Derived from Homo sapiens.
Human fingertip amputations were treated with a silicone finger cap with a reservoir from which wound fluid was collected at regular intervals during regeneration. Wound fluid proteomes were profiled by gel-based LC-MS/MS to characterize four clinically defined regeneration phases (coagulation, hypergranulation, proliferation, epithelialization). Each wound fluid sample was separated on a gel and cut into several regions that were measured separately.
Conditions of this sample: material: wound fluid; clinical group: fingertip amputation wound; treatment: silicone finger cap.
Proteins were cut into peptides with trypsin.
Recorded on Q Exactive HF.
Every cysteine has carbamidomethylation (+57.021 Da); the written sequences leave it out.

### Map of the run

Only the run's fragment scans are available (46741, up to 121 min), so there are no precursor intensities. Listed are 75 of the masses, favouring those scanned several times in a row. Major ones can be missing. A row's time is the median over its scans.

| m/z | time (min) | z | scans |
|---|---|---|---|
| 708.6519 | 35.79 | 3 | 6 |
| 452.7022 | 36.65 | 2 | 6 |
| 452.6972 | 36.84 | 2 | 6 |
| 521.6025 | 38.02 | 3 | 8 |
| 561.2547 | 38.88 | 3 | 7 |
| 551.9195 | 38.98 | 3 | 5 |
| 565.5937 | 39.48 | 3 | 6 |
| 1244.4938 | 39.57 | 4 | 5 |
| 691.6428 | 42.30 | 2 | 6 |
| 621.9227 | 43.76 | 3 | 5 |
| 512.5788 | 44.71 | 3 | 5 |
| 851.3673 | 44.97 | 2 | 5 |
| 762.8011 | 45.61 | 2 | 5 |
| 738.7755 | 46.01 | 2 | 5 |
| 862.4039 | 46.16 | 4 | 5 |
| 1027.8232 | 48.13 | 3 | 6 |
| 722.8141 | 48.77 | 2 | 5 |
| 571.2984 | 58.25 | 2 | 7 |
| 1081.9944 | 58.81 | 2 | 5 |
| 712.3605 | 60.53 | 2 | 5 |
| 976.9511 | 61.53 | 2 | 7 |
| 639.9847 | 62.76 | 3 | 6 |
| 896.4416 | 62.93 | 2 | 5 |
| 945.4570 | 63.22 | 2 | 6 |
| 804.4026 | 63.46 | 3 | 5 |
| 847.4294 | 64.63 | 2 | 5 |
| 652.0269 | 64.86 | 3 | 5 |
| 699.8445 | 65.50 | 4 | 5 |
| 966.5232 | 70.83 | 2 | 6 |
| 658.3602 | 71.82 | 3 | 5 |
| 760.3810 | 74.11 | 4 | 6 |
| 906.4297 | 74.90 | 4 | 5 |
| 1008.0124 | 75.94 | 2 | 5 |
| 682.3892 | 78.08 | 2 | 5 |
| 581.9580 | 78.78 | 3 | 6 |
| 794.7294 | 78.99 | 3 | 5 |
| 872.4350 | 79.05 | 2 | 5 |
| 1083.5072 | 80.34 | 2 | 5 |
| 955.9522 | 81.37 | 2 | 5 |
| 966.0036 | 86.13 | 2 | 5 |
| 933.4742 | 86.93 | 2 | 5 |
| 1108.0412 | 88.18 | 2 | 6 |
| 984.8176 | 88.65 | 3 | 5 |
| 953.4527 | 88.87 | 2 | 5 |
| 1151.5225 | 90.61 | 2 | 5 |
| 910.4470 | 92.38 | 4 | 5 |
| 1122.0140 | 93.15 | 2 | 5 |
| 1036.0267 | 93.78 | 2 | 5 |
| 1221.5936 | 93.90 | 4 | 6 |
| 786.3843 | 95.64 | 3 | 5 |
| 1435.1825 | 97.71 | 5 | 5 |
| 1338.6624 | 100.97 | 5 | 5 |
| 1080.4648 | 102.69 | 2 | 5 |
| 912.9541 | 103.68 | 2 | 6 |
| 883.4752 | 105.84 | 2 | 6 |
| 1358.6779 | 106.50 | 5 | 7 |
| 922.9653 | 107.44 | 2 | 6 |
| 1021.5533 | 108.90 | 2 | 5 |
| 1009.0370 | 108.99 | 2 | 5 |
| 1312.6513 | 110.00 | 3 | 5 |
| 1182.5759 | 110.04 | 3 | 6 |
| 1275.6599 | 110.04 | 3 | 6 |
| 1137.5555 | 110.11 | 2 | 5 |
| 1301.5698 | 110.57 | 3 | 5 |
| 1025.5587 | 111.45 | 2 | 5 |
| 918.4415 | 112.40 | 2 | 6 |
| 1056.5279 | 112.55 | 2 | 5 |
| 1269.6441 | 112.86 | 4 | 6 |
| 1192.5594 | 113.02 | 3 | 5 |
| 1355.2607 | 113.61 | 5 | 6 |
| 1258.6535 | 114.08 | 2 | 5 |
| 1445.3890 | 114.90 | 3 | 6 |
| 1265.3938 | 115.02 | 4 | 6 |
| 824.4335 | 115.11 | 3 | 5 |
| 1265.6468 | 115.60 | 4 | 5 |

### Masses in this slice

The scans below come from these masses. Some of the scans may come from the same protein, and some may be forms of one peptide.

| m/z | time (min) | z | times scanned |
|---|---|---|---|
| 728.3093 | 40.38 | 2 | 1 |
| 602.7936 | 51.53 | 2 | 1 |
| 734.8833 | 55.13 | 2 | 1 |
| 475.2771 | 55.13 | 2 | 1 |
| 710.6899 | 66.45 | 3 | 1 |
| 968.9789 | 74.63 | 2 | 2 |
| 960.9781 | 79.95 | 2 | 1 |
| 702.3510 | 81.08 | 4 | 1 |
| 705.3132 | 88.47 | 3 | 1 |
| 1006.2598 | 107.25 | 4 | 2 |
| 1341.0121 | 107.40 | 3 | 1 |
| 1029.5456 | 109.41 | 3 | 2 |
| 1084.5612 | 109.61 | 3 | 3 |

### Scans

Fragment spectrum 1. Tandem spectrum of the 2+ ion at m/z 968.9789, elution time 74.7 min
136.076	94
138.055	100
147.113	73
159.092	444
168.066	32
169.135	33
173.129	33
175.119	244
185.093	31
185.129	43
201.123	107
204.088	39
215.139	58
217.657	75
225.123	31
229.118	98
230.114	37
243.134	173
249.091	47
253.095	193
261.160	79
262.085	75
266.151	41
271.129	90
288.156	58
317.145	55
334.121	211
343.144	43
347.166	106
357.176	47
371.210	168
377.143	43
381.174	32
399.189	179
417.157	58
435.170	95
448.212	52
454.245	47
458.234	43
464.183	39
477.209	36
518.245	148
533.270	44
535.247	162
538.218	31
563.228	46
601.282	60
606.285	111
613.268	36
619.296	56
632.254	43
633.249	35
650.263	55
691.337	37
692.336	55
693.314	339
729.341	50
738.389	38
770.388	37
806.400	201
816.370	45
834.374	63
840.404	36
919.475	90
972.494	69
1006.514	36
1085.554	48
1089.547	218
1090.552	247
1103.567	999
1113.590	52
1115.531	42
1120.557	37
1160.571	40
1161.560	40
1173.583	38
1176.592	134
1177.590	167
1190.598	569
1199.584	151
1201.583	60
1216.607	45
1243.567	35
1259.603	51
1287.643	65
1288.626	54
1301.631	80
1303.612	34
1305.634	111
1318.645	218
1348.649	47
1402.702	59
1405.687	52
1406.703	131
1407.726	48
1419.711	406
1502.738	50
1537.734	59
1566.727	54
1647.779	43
Peak annotations:
y1 +R: 175.119
y3 +GD: 347.166
y4 +T: 448.212
y5 +S: 535.247
y6 +A: 606.285
y7 +S: 693.314
y8 +L: 806.400
y9 +L: 919.475
y10 +S: 1006.514
y11 +P: 1103.567
y12 +S: 1190.598
y13 +Q: 1318.645
y14 +T: 1419.711
y15 +M(ox): 1566.727
b2 +AI: 185.129
b3 +W: 371.210
b4 +M(ox): 518.245
b5 +T: 619.296
b7 +QS: 834.374
b13: 1402.702
b16 +STG: 1647.779
y11-18: 1085.554
y12-17: 1173.583
y13-17: 1301.631
y15-64: 1502.738
b4-64: 454.245
b5-18: 601.282
b6-18: 729.341
b7-18: 816.370
internal-SL-28: 173.129
internal-SP: 185.093
internal-SL: 201.123
internal-TQ: 230.114
internal-M(ox)T: 249.091
internal-TQS: 317.145
internal-WM(ox): 334.121
internal-WM(ox)T-18: 417.157
internal-WM(ox)T: 435.170
internal-M(ox)TQS: 464.183
internal-WM(ox)TQ: 563.228
immonium W: 159.092
Peptide: AIWM(ox)TQSPSLLSASTGDR
Probability: 99%
Protein: Immunoglobulin kappa variable 1D-8 (IGKV1D-8, A0A087WSZ0)

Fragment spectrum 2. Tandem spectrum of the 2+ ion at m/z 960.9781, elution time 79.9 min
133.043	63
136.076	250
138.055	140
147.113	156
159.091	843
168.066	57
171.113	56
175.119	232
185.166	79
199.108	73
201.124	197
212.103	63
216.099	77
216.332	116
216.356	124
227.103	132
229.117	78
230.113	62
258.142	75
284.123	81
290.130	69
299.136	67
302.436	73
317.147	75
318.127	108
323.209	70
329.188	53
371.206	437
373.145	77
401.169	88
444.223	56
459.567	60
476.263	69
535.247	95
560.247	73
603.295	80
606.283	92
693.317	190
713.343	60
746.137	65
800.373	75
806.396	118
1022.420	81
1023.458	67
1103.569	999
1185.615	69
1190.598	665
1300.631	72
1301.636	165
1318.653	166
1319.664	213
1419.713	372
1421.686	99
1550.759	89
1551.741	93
Against scan 1, the neutral mass is about 16.00 Da lighter. Recurring here: that scan's y5, y6, y7, y8, y11, y12, y13 and y14. Moved by the same mass: scan 1's b5 to 603.295.
Peak annotations:
y1 +R: 175.119
y5: 535.247
y6 +A: 606.283
y7 +S: 693.317
y8 +L: 806.396
y11 +PSL: 1103.569
y12 +S: 1190.598
y13 +Q: 1318.653
y14 +T: 1419.713
y15 +M: 1550.759
b3 +AIW: 371.206
b5 +MT: 603.295
y13-18: 1300.631
y13-17: 1301.636
b6-18: 713.343
b7-18: 800.373
internal-SL: 201.124
internal-TQ-18: 212.103
internal-QS: 216.099
internal-TQ: 230.113
internal-WM-28: 290.130
internal-TQS-18: 299.136
internal-TQS: 317.147
internal-WM: 318.127
immonium W: 159.091
y13 iso1: 1319.664
Peptide: AIWMTQSPSLLSASTGDR
Probability: 99%
Protein: Immunoglobulin kappa variable 1D-8 (IGKV1D-8, A0A087WSZ0)

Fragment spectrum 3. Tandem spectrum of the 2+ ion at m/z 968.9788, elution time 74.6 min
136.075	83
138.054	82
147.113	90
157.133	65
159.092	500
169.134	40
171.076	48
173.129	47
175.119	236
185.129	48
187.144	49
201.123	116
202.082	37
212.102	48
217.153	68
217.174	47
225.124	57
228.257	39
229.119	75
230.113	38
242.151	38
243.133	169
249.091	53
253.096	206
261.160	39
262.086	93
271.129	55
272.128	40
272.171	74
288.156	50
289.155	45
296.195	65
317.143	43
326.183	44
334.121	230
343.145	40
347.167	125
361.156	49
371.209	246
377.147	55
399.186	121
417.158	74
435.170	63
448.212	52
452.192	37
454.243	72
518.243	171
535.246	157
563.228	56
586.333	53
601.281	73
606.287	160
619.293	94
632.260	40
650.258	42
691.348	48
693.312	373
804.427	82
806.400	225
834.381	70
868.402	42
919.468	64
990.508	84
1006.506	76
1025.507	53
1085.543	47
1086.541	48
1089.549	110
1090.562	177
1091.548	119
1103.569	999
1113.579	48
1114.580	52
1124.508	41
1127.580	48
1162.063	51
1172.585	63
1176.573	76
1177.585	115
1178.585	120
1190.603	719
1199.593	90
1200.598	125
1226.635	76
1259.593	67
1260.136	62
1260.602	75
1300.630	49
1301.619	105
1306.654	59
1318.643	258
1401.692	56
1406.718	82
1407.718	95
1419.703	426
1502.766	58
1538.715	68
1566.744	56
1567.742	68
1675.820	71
The same precursor as scan 1 and at about the same time. The peaks in common include that scan's y7, y8, y10, y11, y12, y13, y14 and y15.
Peak annotations:
y1 +R: 175.119
y3 +GD: 347.167
y4 +T: 448.212
y5 +S: 535.246
y6 +A: 606.287
y7 +S: 693.312
y8 +L: 806.400
y10 +SL: 1006.506
y11 +P: 1103.569
y12 +S: 1190.603
y13 +Q: 1318.643
y14 +T: 1419.703
y15 +M(ox): 1566.744
b2 +AI: 185.129
b3 +W: 371.209
b4 +M(ox): 518.243
b5 +T: 619.293
b7 +QS: 834.381
y11-18: 1085.543
y11-17: 1086.541
y12-18: 1172.585
y13-18: 1300.630
y13-17: 1301.619
y14-18: 1401.692
y16-17^2+: 868.402
b4-64: 454.243
b5-18: 601.281
b11-18: 1226.635
a2: 157.133
internal-SL-28: 173.129
internal-SL: 201.123
internal-TQ-18: 212.102
internal-TQ: 230.113
internal-M(ox)T: 249.091
internal-TQS: 317.143
internal-WM(ox): 334.121
internal-M(ox)TQ: 377.147
internal-WM(ox)T-18: 417.158
internal-WM(ox)T: 435.170
internal-WM(ox)TQ: 563.228
immonium W: 159.092
y15 iso1: 1567.742
Peptide: AIWM(ox)TQSPSLLSASTGDR
Probability: 99%
Protein: Immunoglobulin kappa variable 1D-8 (IGKV1D-8, A0A087WSZ0)

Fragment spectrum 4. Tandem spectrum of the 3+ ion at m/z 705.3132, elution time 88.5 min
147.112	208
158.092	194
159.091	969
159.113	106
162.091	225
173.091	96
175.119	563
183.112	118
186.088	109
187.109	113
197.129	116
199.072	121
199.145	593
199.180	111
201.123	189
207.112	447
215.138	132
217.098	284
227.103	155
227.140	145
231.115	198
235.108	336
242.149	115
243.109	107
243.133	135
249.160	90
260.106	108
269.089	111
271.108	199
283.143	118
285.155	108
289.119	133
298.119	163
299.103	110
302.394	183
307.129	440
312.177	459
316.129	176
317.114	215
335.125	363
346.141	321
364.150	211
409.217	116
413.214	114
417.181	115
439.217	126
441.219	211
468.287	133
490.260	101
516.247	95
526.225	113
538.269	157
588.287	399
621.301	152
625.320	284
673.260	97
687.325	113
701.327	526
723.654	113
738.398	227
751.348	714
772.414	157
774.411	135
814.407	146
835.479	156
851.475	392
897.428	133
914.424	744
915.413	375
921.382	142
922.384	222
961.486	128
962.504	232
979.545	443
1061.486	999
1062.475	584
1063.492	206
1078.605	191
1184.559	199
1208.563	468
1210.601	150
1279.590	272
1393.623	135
Peak annotations:
y1 +R: 175.119
y2 +H: 312.177
y3 +E: 441.219
y4 +F: 588.287
y5 +Y: 751.348
y6 +Y: 914.424
y7 +F: 1061.486
y8 +F: 1208.563
y9 +A: 1279.590
y10 +N: 1393.623
b2 +FS: 235.108
b3 +E: 364.150
y1-17: 158.092
b2-18: 217.098
b3-18: 346.141
a2: 207.112
immonium W: 159.091
Peptide: FSEWGNNAFFYYFEHR
Probability: 99%
Protein: Cholinesterase (BCHE, P06276)

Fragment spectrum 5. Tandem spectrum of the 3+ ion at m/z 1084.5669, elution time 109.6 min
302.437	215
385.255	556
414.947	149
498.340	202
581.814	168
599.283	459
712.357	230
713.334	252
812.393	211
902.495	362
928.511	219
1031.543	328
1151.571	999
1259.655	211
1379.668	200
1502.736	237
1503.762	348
Peak annotations:
y3 +PLR: 385.255
y4 +L: 498.340
y8: 902.495
y9 +E: 1031.543
y11 +DL: 1259.655
y14 +GAD: 1502.736
b9: 928.511
Peptide: KAGACLLLTVLDYDTLGADDLEGEAFLPLR as its M+2 isotope
Probability: 60%
Protein: Protein unc-13 homolog D (UNC13D, Q70J99), if the peptide is right

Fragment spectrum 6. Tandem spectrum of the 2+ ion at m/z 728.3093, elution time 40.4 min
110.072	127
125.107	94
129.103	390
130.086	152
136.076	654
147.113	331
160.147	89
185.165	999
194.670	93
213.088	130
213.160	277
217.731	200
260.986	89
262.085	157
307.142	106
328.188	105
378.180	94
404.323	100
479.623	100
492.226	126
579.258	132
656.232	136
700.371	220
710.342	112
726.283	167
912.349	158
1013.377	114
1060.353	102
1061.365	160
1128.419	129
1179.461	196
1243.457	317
Peak annotations:
y1 +K: 147.113
y2 +C: 307.142
y3 +A: 378.180
y4 +N: 492.226
y5 +S: 579.258
y6 +M(ox): 726.283
y8 +DA: 912.349
y10 +DT: 1128.419
y11 +D: 1243.457
b2 +LV: 213.160
b3 +D: 328.188
y1-18: 129.103
y1-17: 130.086
y11-64: 1179.461
a2: 185.165
Peptide: LVDDTDAM(ox)SNACK
Probability: 99%
Protein: Leptin receptor overlapping transcript-like 1 (LEPROTL1, O95214)

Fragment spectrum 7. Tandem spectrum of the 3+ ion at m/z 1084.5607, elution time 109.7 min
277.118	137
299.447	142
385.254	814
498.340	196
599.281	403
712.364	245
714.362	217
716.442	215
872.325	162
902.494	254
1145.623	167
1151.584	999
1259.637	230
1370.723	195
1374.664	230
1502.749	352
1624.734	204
Peak annotations:
y3 +PLR: 385.254
y4 +L: 498.340
y6 +AF: 716.442
y8 +GE: 902.494
y12: 1374.664
y14 +GA: 1502.749
y13-18^2+: 714.362
y23-18^2+: 1259.637
Peptide: KAGACLLLTVLDYDTLGADDLEGEAFLPLR as its M+2 isotope
Probability: 60%
Protein: Protein unc-13 homolog D (UNC13D, Q70J99), if the peptide is right

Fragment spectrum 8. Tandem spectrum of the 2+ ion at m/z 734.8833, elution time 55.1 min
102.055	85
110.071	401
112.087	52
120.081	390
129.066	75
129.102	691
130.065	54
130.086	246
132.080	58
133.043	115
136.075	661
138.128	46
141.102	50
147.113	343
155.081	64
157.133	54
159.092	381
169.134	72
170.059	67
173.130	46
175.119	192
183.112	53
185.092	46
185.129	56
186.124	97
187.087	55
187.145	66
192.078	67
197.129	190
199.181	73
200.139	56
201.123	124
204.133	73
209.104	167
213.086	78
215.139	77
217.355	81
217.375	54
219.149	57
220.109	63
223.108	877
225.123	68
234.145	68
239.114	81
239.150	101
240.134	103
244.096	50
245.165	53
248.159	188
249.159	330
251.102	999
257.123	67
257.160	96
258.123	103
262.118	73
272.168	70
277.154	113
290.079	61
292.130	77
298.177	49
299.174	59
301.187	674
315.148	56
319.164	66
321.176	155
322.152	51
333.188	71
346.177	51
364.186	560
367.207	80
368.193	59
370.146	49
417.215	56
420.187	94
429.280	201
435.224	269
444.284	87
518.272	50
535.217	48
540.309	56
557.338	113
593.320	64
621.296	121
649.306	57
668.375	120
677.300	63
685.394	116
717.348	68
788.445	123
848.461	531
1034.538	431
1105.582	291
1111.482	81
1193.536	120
Peak annotations:
y1 +K: 147.113
y2 +G: 204.133
y3 +P: 301.187
y4 +K: 429.280
y5 +Q: 557.338
y6 +Q: 685.394
y7 +Y: 848.461
y8 +W: 1034.538
y9 +A: 1105.582
b2 +SY: 251.102
b3 +L: 364.186
b4 +A: 435.224
b5 +W: 621.296
y1-18: 129.102
y1-17: 130.086
y2-18: 186.124
y5-17: 540.309
y6-17: 668.375
b3-18: 346.177
b4-18: 417.215
a2: 223.108
internal-PG: 155.081
internal-LA-28: 157.133
internal-LA: 185.129
internal-YL-28: 249.159
internal-QQ: 257.123
internal-QK: 257.160
internal-AW: 258.123
internal-YL: 277.154
internal-YQ: 292.130
internal-YQQ: 420.187
immonium Y: 136.075
immonium W: 159.092
Peptide: SYLAWYQQKPGK
Probability: 99%
Protein: Immunoglobulin kappa variable 1D-8 (IGKV1D-8, A0A087WSZ0) (or a close relative)

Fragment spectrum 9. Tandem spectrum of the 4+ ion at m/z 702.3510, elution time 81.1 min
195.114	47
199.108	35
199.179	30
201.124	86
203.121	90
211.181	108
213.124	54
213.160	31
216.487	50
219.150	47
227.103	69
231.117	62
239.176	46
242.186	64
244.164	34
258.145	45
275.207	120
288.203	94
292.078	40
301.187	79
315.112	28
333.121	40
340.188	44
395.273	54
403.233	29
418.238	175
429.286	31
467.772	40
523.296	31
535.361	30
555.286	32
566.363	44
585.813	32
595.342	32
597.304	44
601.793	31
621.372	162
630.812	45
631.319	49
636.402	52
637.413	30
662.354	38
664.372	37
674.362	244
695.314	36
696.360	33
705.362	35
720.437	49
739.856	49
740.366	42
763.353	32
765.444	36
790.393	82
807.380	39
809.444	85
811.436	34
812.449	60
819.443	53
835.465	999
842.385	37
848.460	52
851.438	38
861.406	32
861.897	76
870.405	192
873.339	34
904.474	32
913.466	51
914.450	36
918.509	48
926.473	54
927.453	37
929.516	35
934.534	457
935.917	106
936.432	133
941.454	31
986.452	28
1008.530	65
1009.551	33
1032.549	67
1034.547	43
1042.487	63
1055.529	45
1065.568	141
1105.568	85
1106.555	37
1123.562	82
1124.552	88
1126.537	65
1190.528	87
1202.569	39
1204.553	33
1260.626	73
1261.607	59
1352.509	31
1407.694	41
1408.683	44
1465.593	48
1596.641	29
Peak annotations:
y3 +PGK: 301.187
y4 +K: 429.286
y7 +YQQ: 848.460
y8 +W: 1034.547
y9 +A: 1105.568
y20^2+: 1202.569
b2 +VT: 201.124
b19^2+: 1124.552
Peptide: VTISCRM(ox)SQGISSYLAWYQQKPGK as its M+2 isotope
Probability: 50%
Also possible: VTISCRM(ox)SQ(deam)GISSYLAWYQQKPGK as its M+1 isotope, probability 20%
A deamidated peptide is hard to tell from a heavier isotope of the unmodified one.
Protein: Immunoglobulin kappa variable 1D-8 (IGKV1D-8, A0A087WSZ0), if the peptide is right

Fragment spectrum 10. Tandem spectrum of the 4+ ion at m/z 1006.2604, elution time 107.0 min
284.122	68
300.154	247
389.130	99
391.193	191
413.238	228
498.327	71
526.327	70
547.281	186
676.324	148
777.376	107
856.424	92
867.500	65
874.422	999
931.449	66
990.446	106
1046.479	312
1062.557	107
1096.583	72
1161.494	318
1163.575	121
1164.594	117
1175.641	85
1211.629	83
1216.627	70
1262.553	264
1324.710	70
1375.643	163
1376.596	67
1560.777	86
Peak annotations:
y3 +TDR: 391.193
y5 +GV: 547.281
y6 +E: 676.324
y7 +T: 777.376
y8 +P: 874.422
y10 +GD: 1046.479
y11 +D: 1161.494
y12 +T: 1262.553
y13 +L: 1375.643
y17^2+: 931.449
b3 +GIE: 300.154
b4 +I: 413.238
b5 +L: 526.327
b8 +NQV: 867.500
b11 +QES: 1211.629
b12 +L: 1324.710
y8-18: 856.424
a5: 498.327
internal-TDGD: 389.130
Peptide: GIEILNQVQESLPELSNHASILIM(ox)LTDGDPTEGVTDR as its M+1 isotope
Probability: 70%
Also possible: GIEILNQVQESLPELSNH(ox)ASILIMLTDGDPTEGVTDR as its M+1 isotope, probability 10%; GIEILNQVQESLP(ox)ELSNHASILIMLTDGDPTEGVTDR as its M+1 isotope, probability 5%
The doubt is over which residue is modified.
Protein: Inter-alpha-trypsin inhibitor heavy chain H1 (ITIH1, P19827)

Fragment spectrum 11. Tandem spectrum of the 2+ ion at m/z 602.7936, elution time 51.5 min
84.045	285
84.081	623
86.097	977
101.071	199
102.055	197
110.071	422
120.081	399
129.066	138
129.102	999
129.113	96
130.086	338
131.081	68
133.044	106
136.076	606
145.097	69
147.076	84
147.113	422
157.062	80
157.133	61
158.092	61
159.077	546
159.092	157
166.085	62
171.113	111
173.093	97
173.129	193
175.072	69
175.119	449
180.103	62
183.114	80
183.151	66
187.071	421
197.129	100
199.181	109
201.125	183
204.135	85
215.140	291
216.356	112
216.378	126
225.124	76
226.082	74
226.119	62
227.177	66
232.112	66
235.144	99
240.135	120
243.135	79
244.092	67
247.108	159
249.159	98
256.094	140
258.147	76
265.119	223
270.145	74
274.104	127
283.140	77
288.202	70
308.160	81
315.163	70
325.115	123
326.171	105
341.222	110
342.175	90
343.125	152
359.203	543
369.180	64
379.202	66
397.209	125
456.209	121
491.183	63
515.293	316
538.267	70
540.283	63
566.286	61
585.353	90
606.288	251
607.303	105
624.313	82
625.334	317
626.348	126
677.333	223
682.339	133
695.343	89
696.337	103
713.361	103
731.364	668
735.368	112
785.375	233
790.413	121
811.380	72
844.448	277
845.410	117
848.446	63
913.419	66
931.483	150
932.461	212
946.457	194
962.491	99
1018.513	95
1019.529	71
Peak annotations:
y1 +R: 175.119
y3 +PS: 359.203
y5 +GV: 515.293
y7 +ES: 731.364
y8 +L: 844.448
y9 +S: 931.483
y10 +S: 1018.513
b2 +DA: 187.071
b3 +S: 274.104
y1-17: 158.092
y3-17: 342.175
y7-18: 713.361
b3-18: 256.094
b4-18: 343.125
b5-18: 456.209
a2: 159.077
immonium E-18: 84.045
immonium L/I: 86.097
immonium E: 102.055
immonium R: 129.113
Peptide: DASSLESGVPSR
Probability: 99%
Protein: Immunoglobulin kappa variable 1D-13 (IGKV1D-13, A0A0B4J2D9)

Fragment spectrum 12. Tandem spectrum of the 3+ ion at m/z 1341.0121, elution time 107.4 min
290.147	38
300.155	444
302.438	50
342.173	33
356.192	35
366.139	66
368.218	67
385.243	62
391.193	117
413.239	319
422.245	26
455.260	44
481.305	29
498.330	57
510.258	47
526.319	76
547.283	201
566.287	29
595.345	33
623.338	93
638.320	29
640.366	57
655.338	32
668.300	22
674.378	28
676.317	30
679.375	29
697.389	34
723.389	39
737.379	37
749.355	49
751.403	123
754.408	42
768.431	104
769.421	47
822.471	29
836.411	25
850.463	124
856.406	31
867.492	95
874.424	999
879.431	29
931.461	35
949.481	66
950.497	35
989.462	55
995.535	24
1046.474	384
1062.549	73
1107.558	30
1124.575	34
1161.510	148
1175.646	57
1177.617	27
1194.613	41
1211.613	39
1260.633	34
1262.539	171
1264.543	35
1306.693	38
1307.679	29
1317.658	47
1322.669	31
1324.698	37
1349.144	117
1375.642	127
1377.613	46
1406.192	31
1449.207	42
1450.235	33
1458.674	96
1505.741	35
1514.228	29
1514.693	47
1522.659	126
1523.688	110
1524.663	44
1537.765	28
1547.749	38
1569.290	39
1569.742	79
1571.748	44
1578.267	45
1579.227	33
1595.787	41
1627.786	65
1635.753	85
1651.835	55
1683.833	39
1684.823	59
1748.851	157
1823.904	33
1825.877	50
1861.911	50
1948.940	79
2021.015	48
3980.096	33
Peak annotations:
y2 +DR: 290.147
y3 +T: 391.193
y5 +GV: 547.283
y6 +E: 676.317
y8 +PT: 874.424
y9 +D: 989.462
y10 +G: 1046.474
y11 +D: 1161.510
y12 +T: 1262.539
y13 +L: 1375.642
y14 +M(ox): 1522.659
y15 +I: 1635.753
y16 +L: 1748.851
y17 +I: 1861.911
y17^2+: 931.461
y18 +S: 1948.940
y25^2+: 1349.144
y27^2+ +SL: 1449.207
b3 +GIE: 300.155
b4 +I: 413.239
b5 +L: 526.319
b6 +N: 640.366
b7 +Q: 768.431
b8 +V: 867.492
b9 +Q: 995.535
b10 +E: 1124.575
b11 +S: 1211.613
b12 +L: 1324.698
y8-18: 856.406
y14-64: 1458.674
y15-64: 1571.748
b6-17: 623.338
b7-17: 751.403
b8-17: 850.463
b10-17: 1107.558
b11-17: 1194.613
b12-18: 1306.693
b12-17: 1307.679
a4: 385.243
a5: 498.330
internal-LNQ: 356.192
internal-LNQV: 455.260
Peptide: GIEILNQVQESLPELSNHASILIM(ox)LTDGDPTEGVTDR
Probability: 99%
Protein: Inter-alpha-trypsin inhibitor heavy chain H1 (ITIH1, P19827)

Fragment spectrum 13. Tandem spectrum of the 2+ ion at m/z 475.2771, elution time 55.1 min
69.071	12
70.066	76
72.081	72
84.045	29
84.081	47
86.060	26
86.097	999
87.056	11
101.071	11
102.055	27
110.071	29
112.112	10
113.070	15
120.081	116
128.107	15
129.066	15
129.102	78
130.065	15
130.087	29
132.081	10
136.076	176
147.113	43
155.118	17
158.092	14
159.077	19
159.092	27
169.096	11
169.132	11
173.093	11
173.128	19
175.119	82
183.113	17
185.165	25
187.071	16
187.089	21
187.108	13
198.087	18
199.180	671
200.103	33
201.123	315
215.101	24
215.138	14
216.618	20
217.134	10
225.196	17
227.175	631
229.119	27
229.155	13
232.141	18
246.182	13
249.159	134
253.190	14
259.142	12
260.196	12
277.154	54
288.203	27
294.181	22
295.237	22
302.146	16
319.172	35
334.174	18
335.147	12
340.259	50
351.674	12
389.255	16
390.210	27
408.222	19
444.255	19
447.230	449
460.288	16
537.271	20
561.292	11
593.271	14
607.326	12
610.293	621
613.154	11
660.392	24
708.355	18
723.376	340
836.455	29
Peak annotations:
y1 +K: 147.113
y2 +F: 294.181
y3 +H(ox): 447.230
y4 +Y: 610.293
y5 +L: 723.376
y6 +L: 836.455
b2 +LL: 227.175
b3 +L: 340.259
y1-18: 129.102
y1-17: 130.087
y2-17: 277.154
y4-17: 593.271
a2: 199.180
immonium K-17: 84.081
immonium L/I: 86.097
immonium H: 110.071
immonium F: 120.081
immonium Y: 136.076
Peptide: LLLYH(ox)FK
Probability: 90%
Protein: E3 ubiquitin-protein ligase TRIM4 (TRIM4, Q9C037)

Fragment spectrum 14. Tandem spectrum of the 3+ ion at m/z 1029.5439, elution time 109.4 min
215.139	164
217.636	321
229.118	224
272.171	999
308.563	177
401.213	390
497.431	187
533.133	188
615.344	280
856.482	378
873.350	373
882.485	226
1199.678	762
Peak annotations:
y2 +PR: 272.171
y3 +E: 401.213
y5 +TL: 615.344
y7 +QL: 856.482
y10 +PFV: 1199.678
b2 +VE: 229.118
b9-18: 882.485
internal-LT: 215.139
Peptide: VELLSASSLLPLDSNGSSDPFVQLTLEPR as its M+2 isotope
Probability: 55%
Also possible: VELLSASSLLPLDSN(deam)GSSDPFVQLTLEPR as its M+1 isotope, probability 5%
A deamidated peptide is hard to tell from a heavier isotope of the unmodified one.
Protein: Protein unc-13 homolog D (UNC13D, Q70J99), if the peptide is right

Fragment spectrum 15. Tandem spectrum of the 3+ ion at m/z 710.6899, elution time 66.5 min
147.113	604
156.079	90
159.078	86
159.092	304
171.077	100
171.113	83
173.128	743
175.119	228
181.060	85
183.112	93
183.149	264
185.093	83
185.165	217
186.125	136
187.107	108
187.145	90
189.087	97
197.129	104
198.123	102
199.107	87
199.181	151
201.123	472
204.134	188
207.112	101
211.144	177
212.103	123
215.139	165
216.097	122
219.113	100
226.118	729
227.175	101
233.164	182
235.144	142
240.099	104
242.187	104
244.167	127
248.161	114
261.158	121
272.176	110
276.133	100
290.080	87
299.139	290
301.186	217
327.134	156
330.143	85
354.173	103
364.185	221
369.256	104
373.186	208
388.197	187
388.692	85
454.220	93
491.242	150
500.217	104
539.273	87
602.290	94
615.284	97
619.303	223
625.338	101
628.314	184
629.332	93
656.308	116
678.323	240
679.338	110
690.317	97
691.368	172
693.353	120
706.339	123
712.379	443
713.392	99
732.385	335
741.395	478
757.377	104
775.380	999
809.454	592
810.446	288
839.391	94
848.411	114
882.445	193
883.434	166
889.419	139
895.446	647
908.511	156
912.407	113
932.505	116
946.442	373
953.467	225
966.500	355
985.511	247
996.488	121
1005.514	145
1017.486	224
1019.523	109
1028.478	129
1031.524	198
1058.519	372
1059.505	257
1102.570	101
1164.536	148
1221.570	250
Peak annotations:
y1 +K: 147.113
y5: 678.323
y6 +P: 775.380
y6^2+: 388.197
y7 +N: 889.419
y8 +G: 946.442
y9 +A: 1017.486
y10 +F: 1164.536
b2 +IK: 242.187
b5 +ECP: 628.314
b6 +I: 741.395
b8 +PQ: 966.500
y6-18: 757.377
y8-64: 882.445
internal-FAG: 276.133
internal-PQF: 373.186
internal-ECPI: 500.217
internal-PQFAGN: 615.284
immonium W: 159.092
Peptide: IKECPIPQFAGNPPM(ox)TWK
Probability: 99%
Protein: NADPH oxidase 2 (CYBB, P04839)

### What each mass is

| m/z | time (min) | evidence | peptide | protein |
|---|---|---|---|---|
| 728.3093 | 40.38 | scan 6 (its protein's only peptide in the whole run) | LVDDTDAM(ox)SNACK | LEPROTL1 (rests on one peptide) |
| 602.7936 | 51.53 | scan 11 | DASSLESGVPSR | IGKV1D-13 |
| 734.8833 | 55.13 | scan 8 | SYLAWYQQKPGK | IGKV1D-8 (or a close relative) |
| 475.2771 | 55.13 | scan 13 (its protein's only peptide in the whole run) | LLLYH(ox)FK | TRIM4 (rests on one peptide) |
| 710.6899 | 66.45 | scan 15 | IKECPIPQFAGNPPM(ox)TWK | CYBB |
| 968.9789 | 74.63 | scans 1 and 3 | AIWM(ox)TQSPSLLSASTGDR | IGKV1D-8 |
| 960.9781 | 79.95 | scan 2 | AIWMTQSPSLLSASTGDR | IGKV1D-8 |
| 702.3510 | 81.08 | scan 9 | VTISCRM(ox)SQGISSYLAWYQQKPGK as its M+2 isotope (uncertain) | IGKV1D-8, if the peptide is right |
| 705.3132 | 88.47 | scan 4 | FSEWGNNAFFYYFEHR | BCHE |
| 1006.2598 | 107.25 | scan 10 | GIEILNQVQESLPELSNHASILIM(ox)LTDGDPTEGVTDR as its M+1 isotope (site uncertain) | ITIH1 |
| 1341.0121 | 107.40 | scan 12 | GIEILNQVQESLPELSNHASILIM(ox)LTDGDPTEGVTDR | ITIH1 |
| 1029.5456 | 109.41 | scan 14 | VELLSASSLLPLDSNGSSDPFVQLTLEPR as its M+2 isotope (uncertain) | UNC13D, if the peptide is right |
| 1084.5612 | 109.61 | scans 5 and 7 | KAGACLLLTVLDYDTLGADDLEGEAFLPLR as its M+2 isotope (uncertain) | UNC13D, if the peptide is right |

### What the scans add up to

- Scans 1, 2, 3 and 8: 2 peptides of Immunoglobulin kappa variable 1D-8 (IGKV1D-8, A0A087WSZ0). These scans cover residues 23-40 and 53-64 of its 117 residues. 1 of the peptides could also come from a close relative. Scan 9 may belong here too.